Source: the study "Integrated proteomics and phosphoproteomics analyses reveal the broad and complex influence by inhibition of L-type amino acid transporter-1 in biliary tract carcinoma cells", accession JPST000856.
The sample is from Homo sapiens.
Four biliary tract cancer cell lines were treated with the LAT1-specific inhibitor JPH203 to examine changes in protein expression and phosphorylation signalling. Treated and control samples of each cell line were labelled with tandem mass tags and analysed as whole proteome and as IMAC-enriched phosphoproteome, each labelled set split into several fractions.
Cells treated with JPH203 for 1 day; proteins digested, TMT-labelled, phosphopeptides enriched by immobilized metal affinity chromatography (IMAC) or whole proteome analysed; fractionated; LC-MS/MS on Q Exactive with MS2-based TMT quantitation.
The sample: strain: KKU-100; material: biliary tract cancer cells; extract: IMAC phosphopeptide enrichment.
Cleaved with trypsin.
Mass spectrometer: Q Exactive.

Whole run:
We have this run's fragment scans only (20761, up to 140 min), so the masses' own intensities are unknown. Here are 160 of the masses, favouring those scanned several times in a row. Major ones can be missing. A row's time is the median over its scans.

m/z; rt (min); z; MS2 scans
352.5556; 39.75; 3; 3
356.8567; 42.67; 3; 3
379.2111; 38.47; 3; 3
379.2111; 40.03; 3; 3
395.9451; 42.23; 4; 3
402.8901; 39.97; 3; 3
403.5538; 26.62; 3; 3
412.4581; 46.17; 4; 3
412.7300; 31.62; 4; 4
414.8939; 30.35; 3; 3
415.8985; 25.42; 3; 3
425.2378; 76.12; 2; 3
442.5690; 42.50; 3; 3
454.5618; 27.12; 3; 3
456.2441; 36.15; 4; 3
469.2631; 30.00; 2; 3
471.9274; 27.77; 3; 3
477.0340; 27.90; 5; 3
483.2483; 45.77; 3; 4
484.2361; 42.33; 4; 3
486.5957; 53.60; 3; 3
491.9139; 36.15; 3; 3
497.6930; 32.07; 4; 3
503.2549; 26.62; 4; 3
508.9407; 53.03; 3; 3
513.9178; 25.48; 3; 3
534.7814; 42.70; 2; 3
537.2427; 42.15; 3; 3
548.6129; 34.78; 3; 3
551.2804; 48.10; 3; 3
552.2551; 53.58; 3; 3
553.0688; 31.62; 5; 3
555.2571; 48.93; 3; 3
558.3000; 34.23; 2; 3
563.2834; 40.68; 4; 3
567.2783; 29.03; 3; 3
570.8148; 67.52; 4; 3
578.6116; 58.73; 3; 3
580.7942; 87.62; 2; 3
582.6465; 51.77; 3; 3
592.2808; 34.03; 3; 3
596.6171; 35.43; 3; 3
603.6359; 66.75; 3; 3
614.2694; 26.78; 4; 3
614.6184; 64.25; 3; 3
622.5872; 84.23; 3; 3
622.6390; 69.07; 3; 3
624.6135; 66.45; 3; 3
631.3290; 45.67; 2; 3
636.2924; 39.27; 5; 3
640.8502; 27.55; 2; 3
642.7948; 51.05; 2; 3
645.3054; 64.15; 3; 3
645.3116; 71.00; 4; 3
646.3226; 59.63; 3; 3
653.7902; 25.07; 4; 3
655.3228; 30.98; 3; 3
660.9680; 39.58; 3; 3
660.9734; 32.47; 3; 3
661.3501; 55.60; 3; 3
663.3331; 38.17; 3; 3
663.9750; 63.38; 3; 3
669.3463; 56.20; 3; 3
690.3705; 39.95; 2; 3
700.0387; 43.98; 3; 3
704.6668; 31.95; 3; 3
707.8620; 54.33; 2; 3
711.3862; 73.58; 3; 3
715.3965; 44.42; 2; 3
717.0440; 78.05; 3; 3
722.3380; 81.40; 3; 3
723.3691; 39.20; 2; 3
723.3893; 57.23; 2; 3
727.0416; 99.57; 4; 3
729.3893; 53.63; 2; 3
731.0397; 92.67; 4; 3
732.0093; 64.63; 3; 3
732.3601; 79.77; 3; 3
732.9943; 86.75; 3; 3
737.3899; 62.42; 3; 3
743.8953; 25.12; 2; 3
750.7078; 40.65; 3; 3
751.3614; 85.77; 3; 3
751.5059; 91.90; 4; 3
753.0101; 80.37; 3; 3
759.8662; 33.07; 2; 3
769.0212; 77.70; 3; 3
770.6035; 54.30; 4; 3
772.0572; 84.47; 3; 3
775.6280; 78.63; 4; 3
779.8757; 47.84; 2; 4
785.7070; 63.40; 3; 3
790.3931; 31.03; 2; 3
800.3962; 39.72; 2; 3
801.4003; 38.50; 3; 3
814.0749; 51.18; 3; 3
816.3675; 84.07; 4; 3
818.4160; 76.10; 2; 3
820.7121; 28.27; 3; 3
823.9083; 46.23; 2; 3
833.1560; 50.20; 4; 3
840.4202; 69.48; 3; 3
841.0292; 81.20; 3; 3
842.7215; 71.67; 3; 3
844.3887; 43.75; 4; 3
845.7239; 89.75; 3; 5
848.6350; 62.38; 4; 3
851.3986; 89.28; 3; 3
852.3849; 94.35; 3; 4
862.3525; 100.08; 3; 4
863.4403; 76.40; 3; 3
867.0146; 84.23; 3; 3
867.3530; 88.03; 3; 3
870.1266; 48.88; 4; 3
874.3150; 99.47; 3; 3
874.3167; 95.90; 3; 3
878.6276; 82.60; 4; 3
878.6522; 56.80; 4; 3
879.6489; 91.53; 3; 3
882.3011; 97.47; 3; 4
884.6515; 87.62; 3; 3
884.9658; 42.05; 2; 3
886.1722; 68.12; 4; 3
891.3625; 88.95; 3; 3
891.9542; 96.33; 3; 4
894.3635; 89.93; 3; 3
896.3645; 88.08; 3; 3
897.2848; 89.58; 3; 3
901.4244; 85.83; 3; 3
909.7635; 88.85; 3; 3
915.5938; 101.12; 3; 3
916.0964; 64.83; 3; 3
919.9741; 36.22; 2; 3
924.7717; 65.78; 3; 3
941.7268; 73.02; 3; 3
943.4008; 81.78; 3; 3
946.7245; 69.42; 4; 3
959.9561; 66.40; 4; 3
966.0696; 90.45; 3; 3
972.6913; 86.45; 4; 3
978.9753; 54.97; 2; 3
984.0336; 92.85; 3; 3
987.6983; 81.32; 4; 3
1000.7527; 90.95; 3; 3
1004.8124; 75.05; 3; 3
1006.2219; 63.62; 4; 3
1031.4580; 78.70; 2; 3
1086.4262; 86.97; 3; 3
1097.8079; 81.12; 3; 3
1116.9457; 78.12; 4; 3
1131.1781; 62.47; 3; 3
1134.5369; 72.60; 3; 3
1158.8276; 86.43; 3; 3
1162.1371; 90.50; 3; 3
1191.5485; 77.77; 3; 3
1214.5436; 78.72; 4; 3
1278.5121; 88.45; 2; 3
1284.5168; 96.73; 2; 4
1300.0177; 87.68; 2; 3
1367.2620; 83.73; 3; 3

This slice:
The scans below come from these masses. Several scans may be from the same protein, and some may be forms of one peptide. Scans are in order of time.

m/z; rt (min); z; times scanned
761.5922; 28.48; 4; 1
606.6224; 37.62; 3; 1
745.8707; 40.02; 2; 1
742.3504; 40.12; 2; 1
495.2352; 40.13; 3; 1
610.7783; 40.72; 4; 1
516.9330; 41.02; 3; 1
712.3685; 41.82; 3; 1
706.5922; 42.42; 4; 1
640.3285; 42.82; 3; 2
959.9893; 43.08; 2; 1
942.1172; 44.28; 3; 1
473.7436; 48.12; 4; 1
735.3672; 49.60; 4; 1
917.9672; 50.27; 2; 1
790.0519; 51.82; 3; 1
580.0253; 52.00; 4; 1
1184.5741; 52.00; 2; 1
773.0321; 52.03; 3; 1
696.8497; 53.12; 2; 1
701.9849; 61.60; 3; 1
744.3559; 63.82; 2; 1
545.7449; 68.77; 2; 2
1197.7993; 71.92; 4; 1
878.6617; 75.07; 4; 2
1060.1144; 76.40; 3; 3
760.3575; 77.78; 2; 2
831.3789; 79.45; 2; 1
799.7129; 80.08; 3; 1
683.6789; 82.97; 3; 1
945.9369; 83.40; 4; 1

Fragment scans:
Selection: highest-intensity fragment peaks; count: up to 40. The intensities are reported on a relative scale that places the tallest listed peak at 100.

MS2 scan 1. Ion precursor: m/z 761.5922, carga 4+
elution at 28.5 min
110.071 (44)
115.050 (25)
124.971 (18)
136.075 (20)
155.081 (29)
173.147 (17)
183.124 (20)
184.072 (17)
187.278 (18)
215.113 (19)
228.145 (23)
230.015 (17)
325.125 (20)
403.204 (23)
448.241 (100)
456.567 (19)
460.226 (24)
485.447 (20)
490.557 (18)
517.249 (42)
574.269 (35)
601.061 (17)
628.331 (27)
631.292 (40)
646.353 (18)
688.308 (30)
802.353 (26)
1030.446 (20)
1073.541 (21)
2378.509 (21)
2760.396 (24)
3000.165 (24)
Marked peaks: no assignments
Top candidate: unknown

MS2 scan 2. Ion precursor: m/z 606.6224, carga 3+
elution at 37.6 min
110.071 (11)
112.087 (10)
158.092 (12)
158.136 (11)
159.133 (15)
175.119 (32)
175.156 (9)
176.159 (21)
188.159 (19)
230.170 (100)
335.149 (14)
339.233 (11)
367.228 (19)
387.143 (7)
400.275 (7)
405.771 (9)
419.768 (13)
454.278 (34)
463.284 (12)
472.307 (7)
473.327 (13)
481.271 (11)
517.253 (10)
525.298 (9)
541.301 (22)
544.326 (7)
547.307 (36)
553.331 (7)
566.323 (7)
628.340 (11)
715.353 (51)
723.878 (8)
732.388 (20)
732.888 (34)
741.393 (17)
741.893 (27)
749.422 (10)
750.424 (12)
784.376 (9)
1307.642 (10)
Marked peaks: [(175.119, "y1 +R"), (335.149, "y2 +C(+57.02)"), (367.228, "b1 +(+229.16)-H"), (481.271, "b2 +N"), (419.768, "b3++ +K(+229.16)"), (158.092, "y1-NH3"), (517.253, "y4-H3PO4"), (715.353, "y6-H3PO4"), (454.278, "b4-H3PO4++"), (553.331, "b6-H3PO4++"), (339.233, "a1"), (110.071, "imm H"), (112.087, "imm R-NH3"), (230.170, "tag ion")]
Top candidate: (+229.16)-HNK(+229.16)S(+79.97)PTLS(+79.97)C(+57.02)R
Match confidence: probable

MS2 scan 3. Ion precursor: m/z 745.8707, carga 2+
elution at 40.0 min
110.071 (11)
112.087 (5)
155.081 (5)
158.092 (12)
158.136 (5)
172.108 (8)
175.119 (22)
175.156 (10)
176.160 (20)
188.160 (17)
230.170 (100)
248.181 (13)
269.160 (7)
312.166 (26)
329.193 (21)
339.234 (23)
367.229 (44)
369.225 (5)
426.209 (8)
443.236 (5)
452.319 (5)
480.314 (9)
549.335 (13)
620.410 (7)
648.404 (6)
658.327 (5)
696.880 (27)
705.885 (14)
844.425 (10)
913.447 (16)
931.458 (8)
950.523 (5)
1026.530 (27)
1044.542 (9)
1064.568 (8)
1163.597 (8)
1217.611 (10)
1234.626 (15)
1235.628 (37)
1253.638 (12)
Marked peaks: [(175.119, "y1 +R"), (329.193, "y3 +PG"), (443.236, "y4 +N"), (658.327, "y6 +SQ"), (844.425, "y8 +VS"), (367.229, "b1 +(+229.16)-H"), (480.314, "b2 +L"), (158.092, "y1-NH3"), (312.166, "y3-NH3"), (426.209, "y4-NH3"), (913.447, "y9-H3PO4"), (1026.530, "y10-H3PO4"), (549.335, "b3-H3PO4"), (648.404, "b4-H3PO4"), (950.523, "b7-H3PO4"), (1064.568, "b8-H3PO4"), (339.234, "a1"), (452.319, "a2"), (696.880, "parent-H3PO4++"), (155.081, "int(PG)"), (110.071, "imm H"), (112.087, "imm R-NH3"), (230.170, "tag ion")]
Top candidate: (+229.16)-HLS(+79.97)VSSQNPGR
Match confidence: probable

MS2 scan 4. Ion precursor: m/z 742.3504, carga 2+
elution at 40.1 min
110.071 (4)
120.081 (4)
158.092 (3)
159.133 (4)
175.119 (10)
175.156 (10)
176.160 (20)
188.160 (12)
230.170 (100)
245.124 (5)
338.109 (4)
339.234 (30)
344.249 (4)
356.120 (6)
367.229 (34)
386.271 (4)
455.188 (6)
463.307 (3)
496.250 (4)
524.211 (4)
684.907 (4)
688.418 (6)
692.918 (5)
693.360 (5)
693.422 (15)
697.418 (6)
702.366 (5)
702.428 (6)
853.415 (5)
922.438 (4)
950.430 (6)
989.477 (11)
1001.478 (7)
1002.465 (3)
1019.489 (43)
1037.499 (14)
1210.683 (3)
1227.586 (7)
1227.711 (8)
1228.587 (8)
Marked peaks: [(175.119, "y1 +R"), (496.250, "y4 +SFS"), (853.415, "y8"), (367.229, "b1 +(+229.16)-H"), (158.092, "y1-NH3"), (245.124, "y2-NH3"), (922.438, "y9-H3PO4"), (1019.489, "y10-H3PO4"), (339.234, "a1"), (693.360, "parent-H3PO4++"), (110.071, "imm H"), (120.081, "imm F"), (230.170, "tag ion")]
Top candidate: (+229.16)-HPS(+79.97)GSNVSFSR
Match confidence: probable

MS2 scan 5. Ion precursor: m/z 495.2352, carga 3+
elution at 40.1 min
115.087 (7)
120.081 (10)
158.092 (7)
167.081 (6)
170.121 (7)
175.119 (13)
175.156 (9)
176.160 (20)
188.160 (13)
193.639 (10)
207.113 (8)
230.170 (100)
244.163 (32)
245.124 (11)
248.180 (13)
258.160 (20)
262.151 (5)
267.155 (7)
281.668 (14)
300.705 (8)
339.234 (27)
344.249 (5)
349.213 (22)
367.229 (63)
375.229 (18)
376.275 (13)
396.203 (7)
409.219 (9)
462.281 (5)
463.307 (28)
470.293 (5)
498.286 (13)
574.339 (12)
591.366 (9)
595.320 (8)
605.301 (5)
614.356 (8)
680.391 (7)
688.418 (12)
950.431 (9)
Marked peaks: [(175.119, "y1 +R"), (262.151, "y2 +S"), (409.219, "y3 +F"), (595.320, "y5 +VS"), (367.229, "b1 +(+229.16)-H"), (158.092, "y1-NH3"), (245.124, "y2-NH3"), (267.155, "b3-H3PO4++"), (396.203, "b6-H3PO4++"), (339.234, "a1"), (120.081, "imm F"), (230.170, "tag ion")]
Top candidate: (+229.16)-HPS(+79.97)GSNVSFSR
Match confidence: probable
Other possibilities: (+229.16)-HPSGS(+79.97)NVSFSR, unlikely

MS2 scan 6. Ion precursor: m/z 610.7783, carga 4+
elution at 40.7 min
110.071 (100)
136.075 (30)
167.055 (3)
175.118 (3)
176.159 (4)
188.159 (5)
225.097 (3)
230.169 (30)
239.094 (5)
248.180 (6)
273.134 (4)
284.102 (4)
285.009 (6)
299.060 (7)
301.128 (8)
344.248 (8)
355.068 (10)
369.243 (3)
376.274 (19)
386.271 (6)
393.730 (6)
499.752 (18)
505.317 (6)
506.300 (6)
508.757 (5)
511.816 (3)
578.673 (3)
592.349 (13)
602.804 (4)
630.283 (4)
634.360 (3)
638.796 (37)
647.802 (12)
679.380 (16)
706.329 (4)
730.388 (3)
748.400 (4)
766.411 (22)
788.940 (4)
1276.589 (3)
Marked peaks: [(376.274, "y1 +K(+229.16)"), (505.317, "y2 +E"), (592.349, "y3 +S"), (679.380, "y4 +S"), (766.411, "y5 +S"), (386.271, "b1 +(+229.16)-R"), (748.400, "y5-H2O"), (506.300, "b2-NH3"), (634.360, "b3-NH3"), (499.752, "b6-H3PO4++"), (1276.589, "b8-H3PO4"), (638.796, "b8-H3PO4++"), (225.097, "int(HS)"), (273.134, "int(YH-CO)"), (301.128, "int(YH)"), (110.071, "imm H"), (136.075, "imm Y"), (230.169, "tag ion")]
Top candidate: (+229.16)-RHQYS(+79.97)DYDYHSSSEK(+229.16)
Match confidence: probable
Other possibilities: (+229.16)-RHQYSDYDY(+79.97)HSSSEK(+229.16), unlikely

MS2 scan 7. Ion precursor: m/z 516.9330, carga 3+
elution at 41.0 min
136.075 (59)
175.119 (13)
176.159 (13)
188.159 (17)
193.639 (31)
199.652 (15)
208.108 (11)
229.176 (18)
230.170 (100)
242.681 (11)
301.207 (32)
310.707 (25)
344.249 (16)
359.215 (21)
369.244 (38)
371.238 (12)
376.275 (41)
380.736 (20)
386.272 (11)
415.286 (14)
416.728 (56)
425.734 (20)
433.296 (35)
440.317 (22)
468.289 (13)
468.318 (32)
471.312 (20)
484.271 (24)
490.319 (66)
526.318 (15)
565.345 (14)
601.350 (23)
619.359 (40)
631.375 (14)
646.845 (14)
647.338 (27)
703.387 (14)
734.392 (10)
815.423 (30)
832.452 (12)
Marked peaks: [(376.275, "y1 +K(+229.16)"), (433.296, "y2 +G"), (490.319, "y3 +G"), (619.359, "y4 +E"), (734.392, "y5 +D"), (386.272, "b1 +(+229.16)-R"), (193.639, "b1++"), (415.286, "y2-H2O"), (601.350, "y4-H2O"), (631.375, "b3-NH3"), (359.215, "b4-H3PO4++"), (832.452, "b5-H3PO4"), (416.728, "b5-H3PO4++"), (484.271, "parent-H3PO4+++"), (136.075, "imm Y"), (230.170, "tag ion")]
Top candidate: (+229.16)-RVYS(+79.97)DEGGK(+229.16)
Match confidence: confident

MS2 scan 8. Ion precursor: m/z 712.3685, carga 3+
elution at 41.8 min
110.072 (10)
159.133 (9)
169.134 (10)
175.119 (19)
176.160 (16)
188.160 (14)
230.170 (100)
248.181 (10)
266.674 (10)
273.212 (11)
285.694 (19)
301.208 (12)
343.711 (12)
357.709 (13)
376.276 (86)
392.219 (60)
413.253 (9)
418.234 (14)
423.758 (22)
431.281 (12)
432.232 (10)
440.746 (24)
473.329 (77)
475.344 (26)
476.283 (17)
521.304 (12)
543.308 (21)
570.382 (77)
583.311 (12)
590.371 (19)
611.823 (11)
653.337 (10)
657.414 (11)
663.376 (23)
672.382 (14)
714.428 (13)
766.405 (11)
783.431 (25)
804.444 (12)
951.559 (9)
Marked peaks: [(376.276, "y1 +K(+229.16)"), (473.329, "y2 +P"), (570.382, "y3 +P"), (285.694, "y3++"), (657.414, "y4 +S"), (357.709, "b5++"), (543.308, "b3-NH3"), (783.431, "b6-H3PO4"), (392.219, "b6-H3PO4++"), (440.746, "b7-H3PO4++"), (583.311, "b10-H3PO4++"), (611.823, "b11-H3PO4++"), (230.170, "tag ion")]
Top candidate: (+229.16)-SRSPGS(+79.97)PVGEGTGSPPK(+229.16)
Match confidence: confident

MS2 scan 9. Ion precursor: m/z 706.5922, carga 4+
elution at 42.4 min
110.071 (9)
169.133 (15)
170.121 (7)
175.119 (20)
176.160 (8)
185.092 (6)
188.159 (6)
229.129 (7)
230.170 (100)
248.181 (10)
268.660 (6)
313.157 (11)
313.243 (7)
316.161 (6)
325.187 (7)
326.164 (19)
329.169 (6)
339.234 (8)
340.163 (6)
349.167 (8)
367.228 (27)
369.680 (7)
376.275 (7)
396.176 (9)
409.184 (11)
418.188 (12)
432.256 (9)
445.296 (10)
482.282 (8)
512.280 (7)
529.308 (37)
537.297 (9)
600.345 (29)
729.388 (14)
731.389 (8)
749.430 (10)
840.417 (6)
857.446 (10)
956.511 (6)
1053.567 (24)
Marked peaks: [(175.119, "y1 +R"), (432.256, "y4 +SVA"), (529.308, "y5 +P"), (600.345, "y6 +A"), (729.388, "y7 +E"), (857.446, "y8 +Q"), (956.511, "y9 +V"), (1053.567, "y10 +P"), (749.430, "y12++ +SK(+229.16)"), (367.228, "b1 +(+229.16)-H"), (229.129, "y2-NH3"), (512.280, "y5-NH3"), (840.417, "y8-NH3"), (537.297, "b3-H3PO4"), (349.167, "b4-H3PO4++"), (339.234, "a1"), (185.092, "int(PS)"), (325.187, "int(PVQ)"), (445.296, "int(SK(+229.16))"), (110.071, "imm H"), (230.170, "tag ion")]
Top candidate: (+229.16)-HTS(+79.97)C(+57.02)SSAGNDSK(+229.16)PVQEAPSVAR
Match confidence: possible
Other possibilities: (+229.16)-HT(+79.97)SC(+57.02)SSAGNDSK(+229.16)PVQEAPSVAR, unlikely; (+229.16)-HTSC(+57.02)S(+79.97)SAGNDSK(+229.16)PVQEAPSVAR, unlikely; (+229.16)-HTSC(+57.02)SS(+79.97)AGNDSK(+229.16)PVQEAPSVAR, unlikely

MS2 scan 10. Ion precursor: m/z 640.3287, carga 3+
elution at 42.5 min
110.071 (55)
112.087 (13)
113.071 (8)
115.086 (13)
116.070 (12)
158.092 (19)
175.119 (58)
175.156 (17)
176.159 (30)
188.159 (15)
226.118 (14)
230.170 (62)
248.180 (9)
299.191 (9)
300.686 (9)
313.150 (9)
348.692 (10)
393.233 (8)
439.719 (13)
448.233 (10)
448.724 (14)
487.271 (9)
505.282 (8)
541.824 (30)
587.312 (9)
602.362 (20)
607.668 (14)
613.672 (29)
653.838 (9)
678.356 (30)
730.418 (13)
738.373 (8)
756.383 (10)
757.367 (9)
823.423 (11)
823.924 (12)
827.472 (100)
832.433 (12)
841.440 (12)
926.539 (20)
Marked peaks: [(175.119, "y1 +R"), (602.362, "y5"), (730.418, "y6 +Q"), (827.472, "y7 +P"), (926.539, "y8 +V"), (541.824, "y9++ +R"), (158.092, "y1-NH3"), (487.271, "b3-H3PO4"), (448.233, "b6-H3PO4++"), (653.838, "b10-H3PO4++"), (607.668, "parent-H3PO4+++"), (226.118, "int(PQ)"), (313.150, "int(PQS)"), (110.071, "imm H"), (112.087, "imm R-NH3"), (230.170, "tag ion")]
Top candidate: (+229.16)-S(+79.97)TSHDRVPQSVQIR
Match confidence: likely
Other possibilities: (+229.16)-STS(+79.97)HDRVPQSVQIR, unlikely; (+229.16)-ST(+79.97)SHDRVPQSVQIR, unlikely

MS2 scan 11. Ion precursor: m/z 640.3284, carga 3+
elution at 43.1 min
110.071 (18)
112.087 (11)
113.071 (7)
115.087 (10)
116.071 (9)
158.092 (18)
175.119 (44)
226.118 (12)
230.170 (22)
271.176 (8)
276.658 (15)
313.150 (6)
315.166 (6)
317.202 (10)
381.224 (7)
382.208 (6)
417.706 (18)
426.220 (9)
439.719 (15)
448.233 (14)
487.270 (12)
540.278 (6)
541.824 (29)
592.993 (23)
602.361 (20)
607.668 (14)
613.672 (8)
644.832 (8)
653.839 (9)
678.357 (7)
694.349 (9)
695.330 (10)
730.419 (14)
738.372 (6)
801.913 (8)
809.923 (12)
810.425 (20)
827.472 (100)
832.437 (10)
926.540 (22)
Marked peaks: [(175.119, "y1 +R"), (602.361, "y5"), (730.419, "y6 +Q"), (827.472, "y7 +P"), (926.540, "y8 +V"), (541.824, "y9++ +R"), (317.202, "b1 +(+229.16)-S"), (158.092, "y1-NH3"), (271.176, "y2-NH3"), (487.270, "b3-H3PO4"), (448.233, "b6-H3PO4++"), (653.839, "b10-H3PO4++"), (607.668, "parent-H3PO4+++"), (226.118, "int(PQ)"), (313.150, "int(PQS)"), (315.166, "int(QSV)"), (540.278, "int(PQSVQ)"), (110.071, "imm H"), (112.087, "imm R-NH3"), (230.170, "tag ion")]
Top candidate: (+229.16)-STS(+79.97)HDRVPQSVQIR
Match confidence: possible
Other possibilities: (+229.16)-ST(+79.97)SHDRVPQSVQIR, possible

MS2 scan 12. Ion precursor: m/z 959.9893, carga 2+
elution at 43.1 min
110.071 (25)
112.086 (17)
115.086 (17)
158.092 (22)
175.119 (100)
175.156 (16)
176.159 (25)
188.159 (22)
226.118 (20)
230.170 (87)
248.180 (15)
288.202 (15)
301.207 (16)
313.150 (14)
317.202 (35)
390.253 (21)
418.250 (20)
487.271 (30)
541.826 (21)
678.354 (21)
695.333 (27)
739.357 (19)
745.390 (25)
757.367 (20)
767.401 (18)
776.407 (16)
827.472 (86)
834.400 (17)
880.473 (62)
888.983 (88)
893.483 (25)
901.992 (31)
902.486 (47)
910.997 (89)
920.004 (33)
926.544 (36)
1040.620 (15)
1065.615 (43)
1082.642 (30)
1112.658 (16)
Marked peaks: [(175.119, "y1 +R"), (288.202, "y2 +I"), (827.472, "y7"), (926.544, "y8 +V"), (1082.642, "y9 +R"), (541.826, "y9++"), (317.202, "b1 +(+229.16)-S"), (418.250, "b2 +T"), (158.092, "y1-NH3"), (1065.615, "y9-NH3"), (487.271, "b3-H3PO4"), (739.357, "b5-H3PO4"), (767.401, "b12-H3PO4++"), (390.253, "a2"), (910.997, "parent-H3PO4++"), (226.118, "int(PQ)"), (313.150, "int(PQS)"), (110.071, "imm H"), (112.086, "imm R-NH3"), (230.170, "tag ion")]
Top candidate: (+229.16)-STS(+79.97)HDRVPQSVQIR
Match confidence: probable

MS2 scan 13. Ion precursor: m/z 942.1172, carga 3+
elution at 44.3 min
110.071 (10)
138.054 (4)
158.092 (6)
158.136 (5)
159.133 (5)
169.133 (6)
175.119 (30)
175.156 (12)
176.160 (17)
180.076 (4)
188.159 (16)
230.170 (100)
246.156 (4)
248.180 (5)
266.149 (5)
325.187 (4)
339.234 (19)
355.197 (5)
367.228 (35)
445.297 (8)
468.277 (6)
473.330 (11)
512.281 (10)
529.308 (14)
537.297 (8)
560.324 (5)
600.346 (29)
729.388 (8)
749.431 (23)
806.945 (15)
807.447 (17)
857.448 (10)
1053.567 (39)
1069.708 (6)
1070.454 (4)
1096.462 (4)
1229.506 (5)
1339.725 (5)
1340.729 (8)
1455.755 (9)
Marked peaks: [(175.119, "y1 +R"), (246.156, "y2 +A"), (529.308, "y5 +PSV"), (600.346, "y6 +A"), (729.388, "y7 +E"), (857.448, "y8 +Q"), (1053.567, "y10 +PV"), (749.431, "y12++ +SK(+229.16)"), (806.945, "y13++ +D"), (367.228, "b1 +(+229.16)-H"), (468.277, "b2 +T"), (158.092, "y1-NH3"), (512.281, "y5-NH3"), (537.297, "b3-H2O"), (1229.506, "b10-H3PO4"), (339.234, "a1"), (325.187, "int(PVQ)"), (355.197, "int(APSV)"), (445.297, "int(SK(+229.16))"), (560.324, "int(DSK(+229.16))"), (110.071, "imm H"), (230.170, "tag ion"), (807.447, "y13++ isotope")]
Top candidate: (+229.16)-HTSC(+57.02)S(+79.97)SAGN(+0.98)DSK(+229.16)PVQEAPSVAR
Match confidence: likely
Other possibilities: (+229.16)-HTS(+79.97)C(+57.02)SSAGNDSK(+229.16)PVQEAPSVAR with an M+1 precursor, unlikely; (+229.16)-HTSC(+57.02)S(+79.97)SAGNDSK(+229.16)PVQEAPSVAR with an M+1 precursor, unlikely

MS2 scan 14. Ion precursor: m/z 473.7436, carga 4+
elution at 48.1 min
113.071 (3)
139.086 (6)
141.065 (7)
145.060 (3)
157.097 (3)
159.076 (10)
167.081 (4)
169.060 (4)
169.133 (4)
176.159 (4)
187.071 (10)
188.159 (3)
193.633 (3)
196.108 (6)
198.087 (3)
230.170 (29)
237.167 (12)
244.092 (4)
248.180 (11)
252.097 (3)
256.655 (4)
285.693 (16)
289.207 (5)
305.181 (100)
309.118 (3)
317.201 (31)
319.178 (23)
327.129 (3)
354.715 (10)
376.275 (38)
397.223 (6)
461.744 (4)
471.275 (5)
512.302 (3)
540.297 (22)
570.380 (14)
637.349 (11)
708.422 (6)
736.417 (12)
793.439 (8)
Against scan 8, the neutral mass is about 243.14 Da lighter. Recurring here: scan 8's y1, y3 and y3++.
Marked peaks: [(376.275, "y1 +K(+229.16)"), (237.167, "y2++ +P"), (570.380, "y3 +P"), (285.693, "y3++"), (317.201, "b1 +(+229.16)-S"), (471.275, "b3 +PG"), (540.297, "b4-H3PO4"), (637.349, "b5-H3PO4"), (736.417, "b6-H3PO4"), (793.439, "b7-H3PO4"), (289.207, "a1"), (244.092, "int(GEG)"), (230.170, "tag ion")]
Top candidate: (+229.16)-SPGS(+79.97)PVGEGTGSPPK(+229.16)
Match confidence: confident

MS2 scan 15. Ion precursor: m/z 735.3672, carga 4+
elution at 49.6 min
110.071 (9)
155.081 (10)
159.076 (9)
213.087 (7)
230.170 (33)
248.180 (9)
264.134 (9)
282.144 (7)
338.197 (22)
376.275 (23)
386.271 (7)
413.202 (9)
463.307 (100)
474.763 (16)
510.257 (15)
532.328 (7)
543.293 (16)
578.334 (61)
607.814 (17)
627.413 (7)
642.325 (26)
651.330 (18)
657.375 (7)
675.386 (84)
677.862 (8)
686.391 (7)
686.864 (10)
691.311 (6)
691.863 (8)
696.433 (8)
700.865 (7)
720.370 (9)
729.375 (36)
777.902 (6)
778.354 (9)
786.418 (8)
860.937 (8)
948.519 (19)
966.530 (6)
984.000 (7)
Marked peaks: [(376.275, "y1 +K(+229.16)"), (463.307, "y2 +S"), (578.334, "y3 +N(+0.98)"), (675.386, "y4 +P"), (338.197, "y4++"), (386.271, "b1 +(+229.16)-R"), (627.413, "b3 +QL"), (966.530, "b6 +SHD"), (657.375, "y4-H2O"), (786.418, "y5-NH3"), (696.433, "b4-H2O"), (948.519, "b6-H2O"), (474.763, "b6-H2O++"), (543.293, "b7-H2O++"), (607.814, "b8-H2O++"), (651.330, "b9-H3PO4++"), (691.311, "b9-H2O++"), (700.865, "b10-H3PO4++"), (729.375, "b11-H3PO4++"), (777.902, "b12-H3PO4++"), (984.000, "b16-H3PO4++"), (155.081, "int(GP)"), (213.087, "int(PN(+0.98))"), (264.134, "int(PPS-H2O)"), (282.144, "int(PPS)"), (413.202, "int(PSLD)"), (510.257, "int(PPSLD)"), (110.071, "imm H"), (230.170, "tag ion")]
Top candidate: (+229.16)-RQLSHDHES(+79.97)VGPPSLDAQPN(+0.98)SK(+229.16)
Match confidence: probable

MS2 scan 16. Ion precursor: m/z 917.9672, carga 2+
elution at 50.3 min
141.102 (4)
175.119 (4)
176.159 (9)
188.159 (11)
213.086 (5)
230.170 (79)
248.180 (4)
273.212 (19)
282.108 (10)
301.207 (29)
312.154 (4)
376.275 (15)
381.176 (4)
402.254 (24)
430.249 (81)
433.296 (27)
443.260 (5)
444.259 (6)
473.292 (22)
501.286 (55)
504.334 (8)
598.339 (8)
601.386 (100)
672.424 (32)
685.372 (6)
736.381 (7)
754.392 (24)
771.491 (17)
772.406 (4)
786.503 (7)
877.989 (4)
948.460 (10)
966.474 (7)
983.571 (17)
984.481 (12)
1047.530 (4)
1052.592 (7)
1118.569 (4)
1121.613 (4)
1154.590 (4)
Marked peaks: [(376.275, "y1 +K(+229.16)"), (433.296, "y2 +G"), (504.334, "y3 +A"), (601.386, "y4 +P"), (672.424, "y5 +A"), (771.491, "y6 +V"), (983.571, "y8 +PD"), (301.207, "b1 +(+229.16)-A"), (430.249, "b2 +E"), (501.286, "b3 +A"), (598.339, "b4 +P"), (685.372, "b5 +S"), (1052.592, "y9-H3PO4"), (754.392, "b6-H3PO4"), (966.474, "b8-H3PO4"), (273.212, "a1"), (402.254, "a2"), (473.292, "a3"), (213.086, "int(PD)"), (312.154, "int(PDV)"), (230.170, "tag ion")]
Top candidate: (+229.16)-AEAPSS(+79.97)PDVAPAGK(+229.16)
Match confidence: confident

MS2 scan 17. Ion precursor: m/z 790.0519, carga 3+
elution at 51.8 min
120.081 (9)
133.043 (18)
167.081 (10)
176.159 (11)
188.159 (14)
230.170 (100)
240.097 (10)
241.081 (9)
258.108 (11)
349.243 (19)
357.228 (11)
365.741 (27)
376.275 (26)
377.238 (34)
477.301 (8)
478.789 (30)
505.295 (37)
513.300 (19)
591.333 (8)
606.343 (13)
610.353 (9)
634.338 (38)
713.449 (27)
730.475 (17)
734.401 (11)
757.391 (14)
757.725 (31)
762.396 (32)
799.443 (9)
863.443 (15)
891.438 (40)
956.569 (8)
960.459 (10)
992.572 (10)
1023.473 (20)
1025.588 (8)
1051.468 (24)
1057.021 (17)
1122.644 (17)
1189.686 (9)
Marked peaks: [(376.275, "y1 +K(+229.16)"), (730.475, "y4 +PTR"), (365.741, "y4++"), (956.569, "y6 +PE"), (478.789, "y6++"), (377.238, "b1 +(+229.16)-F"), (505.295, "b2 +Q"), (634.338, "b3 +E"), (762.396, "b4 +Q"), (891.438, "b5 +E"), (1051.468, "b6 +C(+57.02)"), (713.449, "y4-NH3"), (357.228, "y4-NH3++"), (1025.588, "y7-H3PO4"), (513.300, "y7-H3PO4++"), (1122.644, "y8-H3PO4"), (610.353, "y9-H3PO4++"), (349.243, "a1"), (477.301, "a2"), (606.343, "a3"), (734.401, "a4"), (863.443, "a5"), (1023.473, "a6"), (757.391, "parent-H3PO4+++"), (240.097, "int(QE-H2O)"), (258.108, "int(QE)"), (120.081, "imm F"), (133.043, "imm C(cam)"), (230.170, "tag ion"), (757.725, "parent-H3PO4+++ isotope")]
Top candidate: (+229.16)-FQEQEC(+57.02)PPS(+79.97)PEPTRK(+229.16)
Match confidence: confident

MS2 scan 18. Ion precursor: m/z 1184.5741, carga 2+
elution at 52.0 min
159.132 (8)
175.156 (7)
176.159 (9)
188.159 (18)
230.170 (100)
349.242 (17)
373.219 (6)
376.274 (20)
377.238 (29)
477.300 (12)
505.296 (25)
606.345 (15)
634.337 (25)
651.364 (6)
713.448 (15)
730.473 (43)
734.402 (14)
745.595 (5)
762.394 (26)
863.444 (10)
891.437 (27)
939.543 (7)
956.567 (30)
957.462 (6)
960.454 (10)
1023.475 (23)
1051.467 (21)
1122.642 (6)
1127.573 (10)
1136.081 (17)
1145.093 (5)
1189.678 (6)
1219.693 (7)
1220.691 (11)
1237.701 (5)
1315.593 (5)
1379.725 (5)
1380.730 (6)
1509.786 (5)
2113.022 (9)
The same neutral mass as scan 17, at another charge and at about the same time. Recurring here: scan 17's b2, b3, b4, b5, b6, y1, y4 and y6.
Marked peaks: [(376.274, "y1 +K(+229.16)"), (730.473, "y4 +PTR"), (956.567, "y6 +PE"), (377.238, "b1 +(+229.16)-F"), (505.296, "b2 +Q"), (634.337, "b3 +E"), (762.394, "b4 +Q"), (891.437, "b5 +E"), (1051.467, "b6 +C(+57.02)"), (713.448, "y4-NH3"), (939.543, "y6-NH3"), (1122.642, "y8-H3PO4"), (1219.693, "y9-H3PO4"), (1379.725, "y10-H3PO4"), (349.242, "a1"), (477.300, "a2"), (606.345, "a3"), (734.402, "a4"), (863.444, "a5"), (1023.475, "a6"), (230.170, "tag ion"), (1380.730, "y10-H3PO4 isotope")]
Top candidate: (+229.16)-FQEQEC(+57.02)PPS(+79.97)PEPTRK(+229.16)
Match confidence: confident

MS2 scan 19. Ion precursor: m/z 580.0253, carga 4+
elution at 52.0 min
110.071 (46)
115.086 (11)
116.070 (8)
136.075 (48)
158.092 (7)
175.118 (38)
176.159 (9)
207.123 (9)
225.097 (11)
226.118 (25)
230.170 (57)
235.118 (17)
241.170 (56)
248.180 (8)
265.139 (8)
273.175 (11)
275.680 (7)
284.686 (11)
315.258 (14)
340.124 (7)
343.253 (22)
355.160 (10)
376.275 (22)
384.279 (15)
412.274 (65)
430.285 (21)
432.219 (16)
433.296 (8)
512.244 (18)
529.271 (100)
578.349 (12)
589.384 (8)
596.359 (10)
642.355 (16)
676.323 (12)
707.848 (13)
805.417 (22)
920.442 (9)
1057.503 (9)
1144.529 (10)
Marked peaks: [(175.118, "y1 +R"), (432.219, "y3 +QE"), (529.271, "y4 +P"), (265.139, "y4++"), (642.355, "y5 +L"), (805.417, "y6 +Y"), (920.442, "y7 +D"), (1057.503, "y8 +H"), (1144.529, "y9 +S"), (343.253, "b1 +(+229.16)-L"), (158.092, "y1-NH3"), (512.244, "y4-NH3"), (412.274, "b2-H3PO4"), (596.359, "b4-H3PO4"), (676.323, "b4-H2O"), (707.848, "b12-H3PO4++"), (315.258, "a1"), (207.123, "int(PH-CO)"), (225.097, "int(HS)"), (226.118, "int(PQ)"), (235.118, "int(PH)"), (340.124, "int(SHD)"), (355.160, "int(PQE)"), (110.071, "imm H"), (136.075, "imm Y"), (230.170, "tag ion")]
Top candidate: (+229.16)-LS(+79.97)PSTSGPHSHDYLPQER
Match confidence: possible
Other possibilities: (+229.16)-LSPS(+79.97)TSGPHSHDYLPQER, unlikely; (+229.16)-LSPSTS(+79.97)GPHSHDYLPQER, unlikely; (+229.16)-LSPST(+79.97)SGPHSHDYLPQER, unlikely

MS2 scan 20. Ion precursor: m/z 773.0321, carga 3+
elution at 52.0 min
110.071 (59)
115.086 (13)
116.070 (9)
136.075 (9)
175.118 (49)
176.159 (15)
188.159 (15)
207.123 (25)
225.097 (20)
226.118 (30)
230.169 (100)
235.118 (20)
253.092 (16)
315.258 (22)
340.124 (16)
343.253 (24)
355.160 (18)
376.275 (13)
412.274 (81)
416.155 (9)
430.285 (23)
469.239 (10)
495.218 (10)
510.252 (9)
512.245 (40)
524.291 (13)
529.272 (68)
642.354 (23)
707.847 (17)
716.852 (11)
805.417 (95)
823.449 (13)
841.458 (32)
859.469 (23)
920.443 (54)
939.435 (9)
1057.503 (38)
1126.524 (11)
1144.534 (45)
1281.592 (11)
Marked peaks: [(175.118, "y1 +R"), (529.272, "y4 +PQE"), (642.354, "y5 +L"), (805.417, "y6 +Y"), (920.443, "y7 +D"), (1057.503, "y8 +H"), (1144.534, "y9 +S"), (1281.592, "y10 +H"), (343.253, "b1 +(+229.16)-L"), (510.252, "b2 +S(+79.97)"), (939.435, "b7"), (512.245, "y4-NH3"), (1126.524, "y9-H2O"), (412.274, "b2-H3PO4"), (841.458, "b7-H3PO4"), (707.847, "b12-H3PO4++"), (315.258, "a1"), (207.123, "int(PH-CO)"), (225.097, "int(HS)"), (226.118, "int(PQ)"), (235.118, "int(PH)"), (253.092, "int(HD)"), (340.124, "int(SHD)"), (355.160, "int(PQE)"), (416.155, "int(HDY)"), (110.071, "imm H"), (136.075, "imm Y"), (230.169, "tag ion")]
Top candidate: (+229.16)-LS(+79.97)PSTSGPHSHDYLPQER
Match confidence: likely
Other possibilities: (+229.16)-LSPS(+79.97)TSGPHSHDYLPQER, unlikely

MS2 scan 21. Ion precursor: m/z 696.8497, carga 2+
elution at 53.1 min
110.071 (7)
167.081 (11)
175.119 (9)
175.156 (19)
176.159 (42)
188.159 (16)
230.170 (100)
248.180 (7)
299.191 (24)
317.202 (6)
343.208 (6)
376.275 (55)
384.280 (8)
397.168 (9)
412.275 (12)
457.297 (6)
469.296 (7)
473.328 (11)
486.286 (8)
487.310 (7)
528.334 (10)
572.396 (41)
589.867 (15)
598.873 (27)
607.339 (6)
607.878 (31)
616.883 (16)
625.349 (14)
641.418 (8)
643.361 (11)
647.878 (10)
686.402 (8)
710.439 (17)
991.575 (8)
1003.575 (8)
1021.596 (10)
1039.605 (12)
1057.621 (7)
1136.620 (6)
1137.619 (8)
Marked peaks: [(376.275, "y1 +K(+229.16)"), (572.396, "y3 +PV"), (397.168, "b1 +(+229.16)-S(+79.97)"), (641.418, "y4-H3PO4"), (412.275, "b2-H3PO4"), (469.296, "b3-H3PO4"), (230.170, "tag ion")]
Top candidate: (+229.16)-S(+79.97)LGSS(+79.97)PVK(+229.16)
Match confidence: probable
Other possibilities: (+229.16)-SLGS(+79.97)S(+79.97)PVK(+229.16), unlikely; (+229.16)-S(+79.97)LGS(+79.97)SPVK(+229.16), unlikely

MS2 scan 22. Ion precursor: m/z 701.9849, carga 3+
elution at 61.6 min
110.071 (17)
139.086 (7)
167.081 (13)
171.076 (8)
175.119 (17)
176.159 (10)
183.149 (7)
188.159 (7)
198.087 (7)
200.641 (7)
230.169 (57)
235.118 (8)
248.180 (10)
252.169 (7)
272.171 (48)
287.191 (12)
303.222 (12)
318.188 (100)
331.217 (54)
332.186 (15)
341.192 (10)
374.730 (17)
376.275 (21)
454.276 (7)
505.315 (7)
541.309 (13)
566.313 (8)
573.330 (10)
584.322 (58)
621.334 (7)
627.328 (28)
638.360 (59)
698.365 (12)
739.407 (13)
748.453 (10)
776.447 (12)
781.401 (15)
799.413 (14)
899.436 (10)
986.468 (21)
Marked peaks: [(175.119, "y1 +R"), (272.171, "y2 +P"), (331.217, "b1 +(+229.16)-T"), (341.192, "y3-H3PO4"), (454.276, "y4-H3PO4"), (541.309, "y5-H3PO4"), (638.360, "y6-H3PO4"), (739.407, "y7-H3PO4"), (899.436, "y8-H3PO4"), (986.468, "y9-H3PO4"), (584.322, "b4-H3PO4"), (303.222, "a1"), (230.169, "tag ion")]
Top candidate: (+229.16)-TPSS(+79.97)PLQSC(+57.02)TPSLS(+79.97)PR
Match confidence: likely
Other possibilities: (+229.16)-TPS(+79.97)SPLQSC(+57.02)TPSLS(+79.97)PR, unlikely

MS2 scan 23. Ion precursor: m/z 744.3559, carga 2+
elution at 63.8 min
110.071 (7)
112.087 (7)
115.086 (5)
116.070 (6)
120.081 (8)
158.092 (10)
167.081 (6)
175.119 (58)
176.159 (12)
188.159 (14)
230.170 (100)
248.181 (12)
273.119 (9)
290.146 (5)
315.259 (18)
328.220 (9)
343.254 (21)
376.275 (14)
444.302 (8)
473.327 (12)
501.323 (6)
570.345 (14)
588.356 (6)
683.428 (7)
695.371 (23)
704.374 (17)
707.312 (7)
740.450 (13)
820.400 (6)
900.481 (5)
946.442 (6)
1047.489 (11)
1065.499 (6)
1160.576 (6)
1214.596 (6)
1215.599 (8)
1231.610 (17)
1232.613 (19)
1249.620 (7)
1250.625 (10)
Marked peaks: [(175.119, "y1 +R"), (290.146, "y2 +D"), (707.312, "y6"), (820.400, "y7 +L"), (343.254, "b1 +(+229.16)-L"), (444.302, "b2 +T"), (501.323, "b3 +G"), (158.092, "y1-NH3"), (273.119, "y2-NH3"), (946.442, "y9-H3PO4"), (1047.489, "y10-H3PO4"), (570.345, "b4-H3PO4"), (683.428, "b5-H3PO4"), (740.450, "b6-H3PO4"), (900.481, "b7-H3PO4"), (315.259, "a1"), (473.327, "a3"), (695.371, "parent-H3PO4++"), (112.087, "imm R-NH3"), (230.170, "tag ion")]
Top candidate: (+229.16)-LTGS(+79.97)LGC(+57.02)SIDR
Match confidence: probable

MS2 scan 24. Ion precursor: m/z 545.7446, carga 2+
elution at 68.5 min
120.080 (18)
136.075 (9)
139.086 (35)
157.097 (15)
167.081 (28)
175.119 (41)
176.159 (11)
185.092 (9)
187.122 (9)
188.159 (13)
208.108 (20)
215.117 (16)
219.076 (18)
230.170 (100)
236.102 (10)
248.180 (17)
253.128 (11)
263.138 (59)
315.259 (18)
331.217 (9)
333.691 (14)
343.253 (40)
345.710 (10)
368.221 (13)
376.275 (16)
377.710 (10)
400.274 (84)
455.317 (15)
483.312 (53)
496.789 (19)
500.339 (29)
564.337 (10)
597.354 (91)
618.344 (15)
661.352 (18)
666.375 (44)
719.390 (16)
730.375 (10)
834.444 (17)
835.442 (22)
Marked peaks: [(263.138, "y2 +PF"), (343.253, "b1 +(+229.16)-L"), (400.274, "b2 +G"), (661.352, "b4 +M(+15.99)N"), (483.312, "b3-CH4SO"), (597.354, "b4-CH4SO"), (730.375, "b5-H3PO4"), (315.259, "a1"), (120.080, "imm F"), (230.170, "tag ion")]
Top candidate: (+229.16)-LGM(+15.99)NS(+79.97)PF
Match confidence: confident

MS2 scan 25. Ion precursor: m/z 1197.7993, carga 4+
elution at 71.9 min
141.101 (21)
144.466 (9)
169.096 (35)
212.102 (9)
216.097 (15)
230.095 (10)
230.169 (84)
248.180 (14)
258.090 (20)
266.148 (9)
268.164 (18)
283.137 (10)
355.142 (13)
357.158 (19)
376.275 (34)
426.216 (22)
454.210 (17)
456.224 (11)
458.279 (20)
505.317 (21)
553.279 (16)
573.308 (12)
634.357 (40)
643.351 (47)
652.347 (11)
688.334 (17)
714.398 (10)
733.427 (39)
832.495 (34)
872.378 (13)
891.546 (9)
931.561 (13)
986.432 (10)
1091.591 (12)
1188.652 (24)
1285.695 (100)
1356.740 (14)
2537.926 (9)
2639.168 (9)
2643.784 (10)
Marked peaks: [(376.275, "y1 +K(+229.16)"), (505.317, "y2 +E"), (634.357, "y3 +E"), (733.427, "y4 +V"), (832.495, "y5 +V"), (931.561, "y6 +V"), (1091.591, "y7 +C(+57.02)"), (1188.652, "y8 +P"), (1285.695, "y9 +P"), (643.351, "y9++"), (1356.740, "y10 +A"), (458.279, "b2 +(+229.16)-LD"), (573.308, "b3 +D"), (688.334, "b4 +D"), (872.378, "b6-H3PO4"), (141.101, "int(PA-CO)"), (169.096, "int(PA)"), (212.102, "int(NP)"), (216.097, "int(NT)"), (230.095, "int(PC(+57.02)-CO)"), (258.090, "int(PC(+57.02))"), (266.148, "int(APP)"), (268.164, "int(PAV)"), (283.137, "int(NPA)"), (355.142, "int(PPC(+57.02))"), (357.158, "int(PC(+57.02)V)"), (454.210, "int(PPC(+57.02)V)"), (456.224, "int(PC(+57.02)VV)"), (553.279, "int(PPC(+57.02)VV)"), (652.347, "int(PPC(+57.02)VVV)"), (230.169, "tag ion")]
Top candidate: (+229.16)-LDDDS(+79.97)DDDEESK(+229.16)EGQESSSSAANTNPAVAPPC(+57.02)VVVEEK(+229.16)
Match confidence: possible
Other possibilities: (+229.16)-LDDDSDDDEESK(+229.16)EGQESSSS(+79.97)AANTNPAVAPPC(+57.02)VVVEEK(+229.16), unlikely; (+229.16)-LDDDSDDDEESK(+229.16)EGQES(+79.97)SSSAANTNPAVAPPC(+57.02)VVVEEK(+229.16), unlikely; (+229.16)-LDDDSDDDEESK(+229.16)EGQESSS(+79.97)SAANTNPAVAPPC(+57.02)VVVEEK(+229.16), unlikely

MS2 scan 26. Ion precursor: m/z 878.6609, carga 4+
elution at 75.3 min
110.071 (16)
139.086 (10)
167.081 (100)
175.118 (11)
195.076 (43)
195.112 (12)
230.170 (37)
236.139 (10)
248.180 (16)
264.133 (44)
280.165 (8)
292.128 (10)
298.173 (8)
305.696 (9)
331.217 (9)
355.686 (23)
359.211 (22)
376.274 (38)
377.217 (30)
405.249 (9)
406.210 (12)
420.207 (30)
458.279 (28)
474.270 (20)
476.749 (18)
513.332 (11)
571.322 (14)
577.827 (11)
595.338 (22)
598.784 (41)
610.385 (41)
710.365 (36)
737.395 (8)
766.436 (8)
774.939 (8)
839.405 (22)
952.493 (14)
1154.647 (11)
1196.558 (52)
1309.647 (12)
Marked peaks: [(376.274, "y1 +K(+229.16)"), (513.332, "y2 +H"), (610.385, "y3 +P"), (305.696, "y3++"), (359.211, "b1 +(+229.16)-E"), (458.279, "b2 +V"), (595.338, "b3 +H"), (298.173, "b3++"), (710.365, "b4 +D"), (355.686, "b4++"), (839.405, "b5 +E"), (420.207, "b5++"), (952.493, "b6 +L"), (476.749, "b6++"), (1196.558, "b8 +ED"), (598.784, "b8++"), (1309.647, "b9 +L"), (331.217, "a1"), (195.112, "int(PP)"), (405.249, "int(PPPL)"), (110.071, "imm H"), (230.170, "tag ion")]
Top candidate: (+229.16)-EVHDELEDLPS(+79.97)PPPPLS(+79.97)PPPTTS(+79.97)PHK(+229.16)
Match confidence: possible
Other possibilities: (+229.16)-EVHDELEDLPS(+79.97)PPPPLSPPPTT(+79.97)S(+79.97)PHK(+229.16), unlikely; (+229.16)-EVHDELEDLPS(+79.97)PPPPLS(+79.97)PPPTT(+79.97)SPHK(+229.16), unlikely; (+229.16)-EVHDELEDLPS(+79.97)PPPPLSPPPT(+79.97)TS(+79.97)PHK(+229.16), unlikely

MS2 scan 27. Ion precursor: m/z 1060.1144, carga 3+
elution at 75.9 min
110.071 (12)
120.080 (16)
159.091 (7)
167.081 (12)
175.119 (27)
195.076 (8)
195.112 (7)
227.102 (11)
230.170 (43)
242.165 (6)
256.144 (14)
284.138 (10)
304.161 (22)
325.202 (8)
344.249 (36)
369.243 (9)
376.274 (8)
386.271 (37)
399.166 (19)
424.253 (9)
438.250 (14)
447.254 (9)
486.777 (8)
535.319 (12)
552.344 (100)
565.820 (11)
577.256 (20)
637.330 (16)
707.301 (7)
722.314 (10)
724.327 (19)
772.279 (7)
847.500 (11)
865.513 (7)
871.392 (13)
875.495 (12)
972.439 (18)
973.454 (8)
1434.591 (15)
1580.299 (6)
Marked peaks: [(175.119, "y1 +R"), (304.161, "y2 +E"), (577.256, "y5 +GSE"), (724.327, "y6 +F"), (871.392, "y7 +F"), (972.439, "y8 +T"), (1434.591, "y13"), (386.271, "b1 +(+229.16)-R"), (242.165, "b2++ +P"), (707.301, "y6-NH3"), (552.344, "b3-H3PO4"), (325.202, "b4-H3PO4++"), (875.495, "b6-H3PO4"), (438.250, "b6-H3PO4++"), (486.777, "b7-H3PO4++"), (637.330, "b9-H3PO4++"), (195.112, "int(PP)"), (227.102, "int(PE)"), (256.144, "int(PW-CO)"), (284.138, "int(PW)"), (399.166, "int(PWD)"), (722.314, "int(PPEPWD)"), (772.279, "int(PWDEED)"), (120.080, "imm F"), (159.091, "imm W"), (230.170, "tag ion")]
Top candidate: (+229.16)-RPS(+79.97)PPEPWDEEDGASC(+57.02)STFFGSEER
Match confidence: confident

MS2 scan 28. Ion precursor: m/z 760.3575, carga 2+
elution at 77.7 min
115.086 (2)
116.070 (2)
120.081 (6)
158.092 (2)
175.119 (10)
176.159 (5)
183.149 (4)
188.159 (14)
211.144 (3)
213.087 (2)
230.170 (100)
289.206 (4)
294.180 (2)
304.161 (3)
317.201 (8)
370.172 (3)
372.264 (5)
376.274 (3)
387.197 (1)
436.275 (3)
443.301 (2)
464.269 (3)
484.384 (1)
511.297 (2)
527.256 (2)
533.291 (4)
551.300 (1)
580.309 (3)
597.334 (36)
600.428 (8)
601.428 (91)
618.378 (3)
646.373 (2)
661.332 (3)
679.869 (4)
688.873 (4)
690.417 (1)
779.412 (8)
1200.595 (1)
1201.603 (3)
Marked peaks: [(175.119, "y1 +R"), (304.161, "y2 +E"), (661.332, "y5 +PLM(+15.99)"), (317.201, "b1 +(+229.16)-S"), (464.269, "b2 +F"), (158.092, "y1-NH3"), (387.197, "y3-CH4SO"), (597.334, "y5-CH4SO"), (533.291, "b3-H3PO4"), (646.373, "b4-H3PO4"), (289.206, "a1"), (436.275, "a2"), (120.081, "imm F"), (230.170, "tag ion")]
Top candidate: (+229.16)-SFS(+79.97)LDPLM(+15.99)ER
Match confidence: probable

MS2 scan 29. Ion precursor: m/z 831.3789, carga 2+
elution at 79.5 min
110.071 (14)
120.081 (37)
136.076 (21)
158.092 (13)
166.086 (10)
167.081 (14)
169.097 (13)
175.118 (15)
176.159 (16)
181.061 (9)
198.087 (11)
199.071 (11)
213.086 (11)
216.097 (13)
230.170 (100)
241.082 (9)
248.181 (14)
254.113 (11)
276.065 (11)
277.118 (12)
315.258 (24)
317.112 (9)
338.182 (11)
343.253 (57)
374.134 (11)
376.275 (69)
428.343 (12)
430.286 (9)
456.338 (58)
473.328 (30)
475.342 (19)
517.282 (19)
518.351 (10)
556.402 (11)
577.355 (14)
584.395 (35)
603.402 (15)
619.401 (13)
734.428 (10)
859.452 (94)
Marked peaks: [(166.086, "y1 +F"), (343.253, "b1 +(+229.16)-L"), (456.338, "b2 +L"), (584.395, "b3 +Q"), (859.452, "b5 +C(+57.02)D"), (277.118, "y2-NH3"), (315.258, "a1"), (428.343, "a2"), (556.402, "a3"), (120.081, "imm F"), (230.170, "tag ion")]
Top candidate: (+229.16)-LLQC(+57.02)DPSSAS(+79.97)QF
Match confidence: possible
Other possibilities: (+229.16)-LLQC(+57.02)DPSS(+79.97)ASQF, unlikely; (+229.16)-LLQC(+57.02)DPS(+79.97)SASQF, unlikely

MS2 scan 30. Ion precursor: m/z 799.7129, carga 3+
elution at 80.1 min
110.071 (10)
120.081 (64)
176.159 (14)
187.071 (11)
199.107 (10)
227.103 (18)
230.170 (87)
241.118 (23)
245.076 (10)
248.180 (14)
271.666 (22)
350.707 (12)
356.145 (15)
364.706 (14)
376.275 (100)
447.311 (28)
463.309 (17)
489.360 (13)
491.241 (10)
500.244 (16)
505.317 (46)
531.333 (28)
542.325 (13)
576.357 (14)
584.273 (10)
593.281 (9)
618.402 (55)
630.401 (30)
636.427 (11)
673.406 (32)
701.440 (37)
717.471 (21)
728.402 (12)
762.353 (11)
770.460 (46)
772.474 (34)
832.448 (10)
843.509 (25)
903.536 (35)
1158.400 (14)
Marked peaks: [(376.275, "y1 +K(+229.16)"), (505.317, "y2 +E"), (618.402, "y3 +L"), (717.471, "y4 +V"), (903.536, "y6 +GE"), (542.325, "b3-H3PO4"), (271.666, "b3-H3PO4++"), (728.402, "b4-H3PO4"), (364.706, "b4-H3PO4++"), (230.170, "tag ion")]
Top candidate: (+229.16)-RSS(+79.97)WSS(+79.97)DEGIGEVLEK(+229.16)
Match confidence: unlikely
Other possibilities: (+229.16)-RS(+79.97)SWSS(+79.97)DEGIGEVLEK(+229.16), unlikely; (+229.16)-RSS(+79.97)WS(+79.97)SDEGIGEVLEK(+229.16), unlikely; (+229.16)-RS(+79.97)SWS(+79.97)SDEGIGEVLEK(+229.16), unlikely

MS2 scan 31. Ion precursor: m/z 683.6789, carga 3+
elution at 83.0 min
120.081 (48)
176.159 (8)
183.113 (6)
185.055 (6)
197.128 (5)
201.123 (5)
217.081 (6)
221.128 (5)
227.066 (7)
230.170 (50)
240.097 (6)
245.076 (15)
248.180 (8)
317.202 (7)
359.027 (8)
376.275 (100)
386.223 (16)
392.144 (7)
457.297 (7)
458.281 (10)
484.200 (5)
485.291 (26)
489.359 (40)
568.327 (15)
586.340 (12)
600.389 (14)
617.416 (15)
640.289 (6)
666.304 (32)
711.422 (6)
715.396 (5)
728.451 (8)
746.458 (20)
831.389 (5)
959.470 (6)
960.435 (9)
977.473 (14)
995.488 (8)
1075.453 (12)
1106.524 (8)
Marked peaks: [(376.275, "y1 +K(+229.16)"), (489.359, "y2 +I"), (617.416, "y3 +Q"), (746.458, "y4 +E"), (317.202, "b1 +(+229.16)-S"), (484.200, "b2 +S(+79.97)"), (831.389, "b5 +VTF"), (960.435, "b6 +E"), (1075.453, "b7 +D"), (600.389, "y3-NH3"), (728.451, "y4-H2O"), (386.223, "b2-H3PO4"), (485.291, "b3-H3PO4"), (586.340, "b4-H3PO4"), (666.304, "b4-H2O"), (977.473, "b7-H3PO4"), (1106.524, "b8-H3PO4"), (183.113, "int(VT-H2O)"), (201.123, "int(VT)"), (217.081, "int(ED-CO)"), (227.066, "int(ED-H2O)"), (245.076, "int(ED)"), (392.144, "int(FED)"), (120.081, "imm F"), (230.170, "tag ion")]
Top candidate: (+229.16)-SS(+79.97)VTFEDEVEQIK(+229.16)
Match confidence: probable

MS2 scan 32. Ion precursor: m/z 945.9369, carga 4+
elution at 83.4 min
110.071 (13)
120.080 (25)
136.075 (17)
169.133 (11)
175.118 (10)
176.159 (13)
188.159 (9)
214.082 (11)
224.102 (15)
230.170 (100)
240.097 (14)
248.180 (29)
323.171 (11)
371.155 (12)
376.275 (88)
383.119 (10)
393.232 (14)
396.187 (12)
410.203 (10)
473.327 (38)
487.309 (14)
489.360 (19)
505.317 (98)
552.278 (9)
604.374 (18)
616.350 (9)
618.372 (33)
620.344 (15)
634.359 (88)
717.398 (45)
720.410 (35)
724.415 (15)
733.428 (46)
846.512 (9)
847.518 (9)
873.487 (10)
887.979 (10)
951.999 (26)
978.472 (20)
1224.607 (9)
Marked peaks: no assignments
Top candidate: none found

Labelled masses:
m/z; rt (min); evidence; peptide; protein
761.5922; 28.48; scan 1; not assigned; -
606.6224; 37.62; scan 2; (+229.16)-HNK(+229.16)S(+79.97)PTLS(+79.97)C(+57.02)R; ARHGAP21
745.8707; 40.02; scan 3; (+229.16)-HLS(+79.97)VSSQNPGR; MAP3K3
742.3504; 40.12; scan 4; (+229.16)-HPS(+79.97)GSNVSFSR; TMEM94
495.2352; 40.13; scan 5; (+229.16)-HPS(+79.97)GSNVSFSR (site uncertain); TMEM94
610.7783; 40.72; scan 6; (+229.16)-RHQYS(+79.97)DYDYHSSSEK(+229.16) (site uncertain); TJP2
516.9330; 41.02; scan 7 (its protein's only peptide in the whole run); (+229.16)-RVYS(+79.97)DEGGK(+229.16); VPS9D1 (rests on one peptide)
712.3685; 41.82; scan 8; (+229.16)-SRSPGS(+79.97)PVGEGTGSPPK(+229.16); ADD1
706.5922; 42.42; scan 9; (+229.16)-HTS(+79.97)C(+57.02)SSAGNDSK(+229.16)PVQEAPSVAR (site uncertain); STIM2
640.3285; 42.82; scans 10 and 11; (+229.16)-S(+79.97)TSHDRVPQSVQIR (site uncertain); ARHGAP21
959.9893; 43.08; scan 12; (+229.16)-STS(+79.97)HDRVPQSVQIR; ARHGAP21
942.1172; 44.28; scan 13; (+229.16)-HTSC(+57.02)S(+79.97)SAGN(+0.98)DSK(+229.16)PVQEAPSVAR (modification uncertain); STIM2
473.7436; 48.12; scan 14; (+229.16)-SPGS(+79.97)PVGEGTGSPPK(+229.16); ADD1
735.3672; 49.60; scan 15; (+229.16)-RQLSHDHES(+79.97)VGPPSLDAQPN(+0.98)SK(+229.16); ARHGAP21
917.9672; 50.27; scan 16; (+229.16)-AEAPSS(+79.97)PDVAPAGK(+229.16); PHRF1
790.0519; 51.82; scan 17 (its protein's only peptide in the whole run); (+229.16)-FQEQEC(+57.02)PPS(+79.97)PEPTRK(+229.16); RRAS2 (rests on one peptide)
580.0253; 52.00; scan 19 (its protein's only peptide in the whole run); (+229.16)-LS(+79.97)PSTSGPHSHDYLPQER (site uncertain); MOV10 (rests on one peptide)
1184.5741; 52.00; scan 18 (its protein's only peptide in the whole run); (+229.16)-FQEQEC(+57.02)PPS(+79.97)PEPTRK(+229.16); RRAS2 (rests on one peptide)
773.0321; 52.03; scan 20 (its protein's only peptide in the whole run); (+229.16)-LS(+79.97)PSTSGPHSHDYLPQER (site uncertain); MOV10 (rests on one peptide)
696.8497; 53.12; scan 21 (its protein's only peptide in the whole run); (+229.16)-S(+79.97)LGSS(+79.97)PVK(+229.16) (site uncertain); RESF1 (rests on one peptide)
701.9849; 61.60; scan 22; (+229.16)-TPSS(+79.97)PLQSC(+57.02)TPSLS(+79.97)PR (site uncertain); ACD
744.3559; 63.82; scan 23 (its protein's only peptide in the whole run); (+229.16)-LTGS(+79.97)LGC(+57.02)SIDR; LYST (rests on one peptide)
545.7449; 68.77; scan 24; (+229.16)-LGM(+15.99)NS(+79.97)PF; TMEM94
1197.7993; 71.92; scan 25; (+229.16)-LDDDS(+79.97)DDDEESK(+229.16)EGQESSSSAANTNPAVAPPC(+57.02)VVVEEK(+229.16) (only a guess); SFSWAP, if the peptide is right
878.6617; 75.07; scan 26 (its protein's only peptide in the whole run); (+229.16)-EVHDELEDLPS(+79.97)PPPPLS(+79.97)PPPTTS(+79.97)PHK(+229.16) (only a guess); GPHN, if the peptide is right (rests on one peptide)
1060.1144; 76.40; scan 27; (+229.16)-RPS(+79.97)PPEPWDEEDGASC(+57.02)STFFGSEER; PHRF1
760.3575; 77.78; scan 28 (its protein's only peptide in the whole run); (+229.16)-SFS(+79.97)LDPLM(+15.99)ER; TNS2 (rests on one peptide)
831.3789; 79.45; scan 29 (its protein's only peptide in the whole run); (+229.16)-LLQC(+57.02)DPSSAS(+79.97)QF (site uncertain); HPCA (or a close relative) (rests on one peptide)
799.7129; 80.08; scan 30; (+229.16)-RSS(+79.97)WSS(+79.97)DEGIGEVLEK(+229.16) (site uncertain); TMEM94
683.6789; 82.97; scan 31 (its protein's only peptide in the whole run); (+229.16)-SS(+79.97)VTFEDEVEQIK(+229.16); GPR161 (rests on one peptide)
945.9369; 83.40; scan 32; not assigned; -

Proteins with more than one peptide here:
- Scans 2, 10, 11, 12 and 15: 3 peptides of Rho GTPase-activating protein 21 (ARHGAP21, Q5T5U3). These scans cover residues 441-454, 854-875 and 1511-1520 of its 1958 residues.
- Scans 4, 5, 24 and 30: 3 peptides of Transmembrane protein 94 (TMEM94, Q12767). These scans cover residues 511-521, 796-811 and 1350-1356 of its 1356 residues.
- Scans 8 and 14: 2 peptides of Alpha-adducin (ADD1, P35611). These scans cover residues 353-369 of its 737 residues.
- Scans 16 and 27: 2 peptides of PHD and RING finger domain-containing protein 1 (PHRF1, Q9P1Y6). These scans cover residues 934-958 and 1355-1368 of its 1649 residues.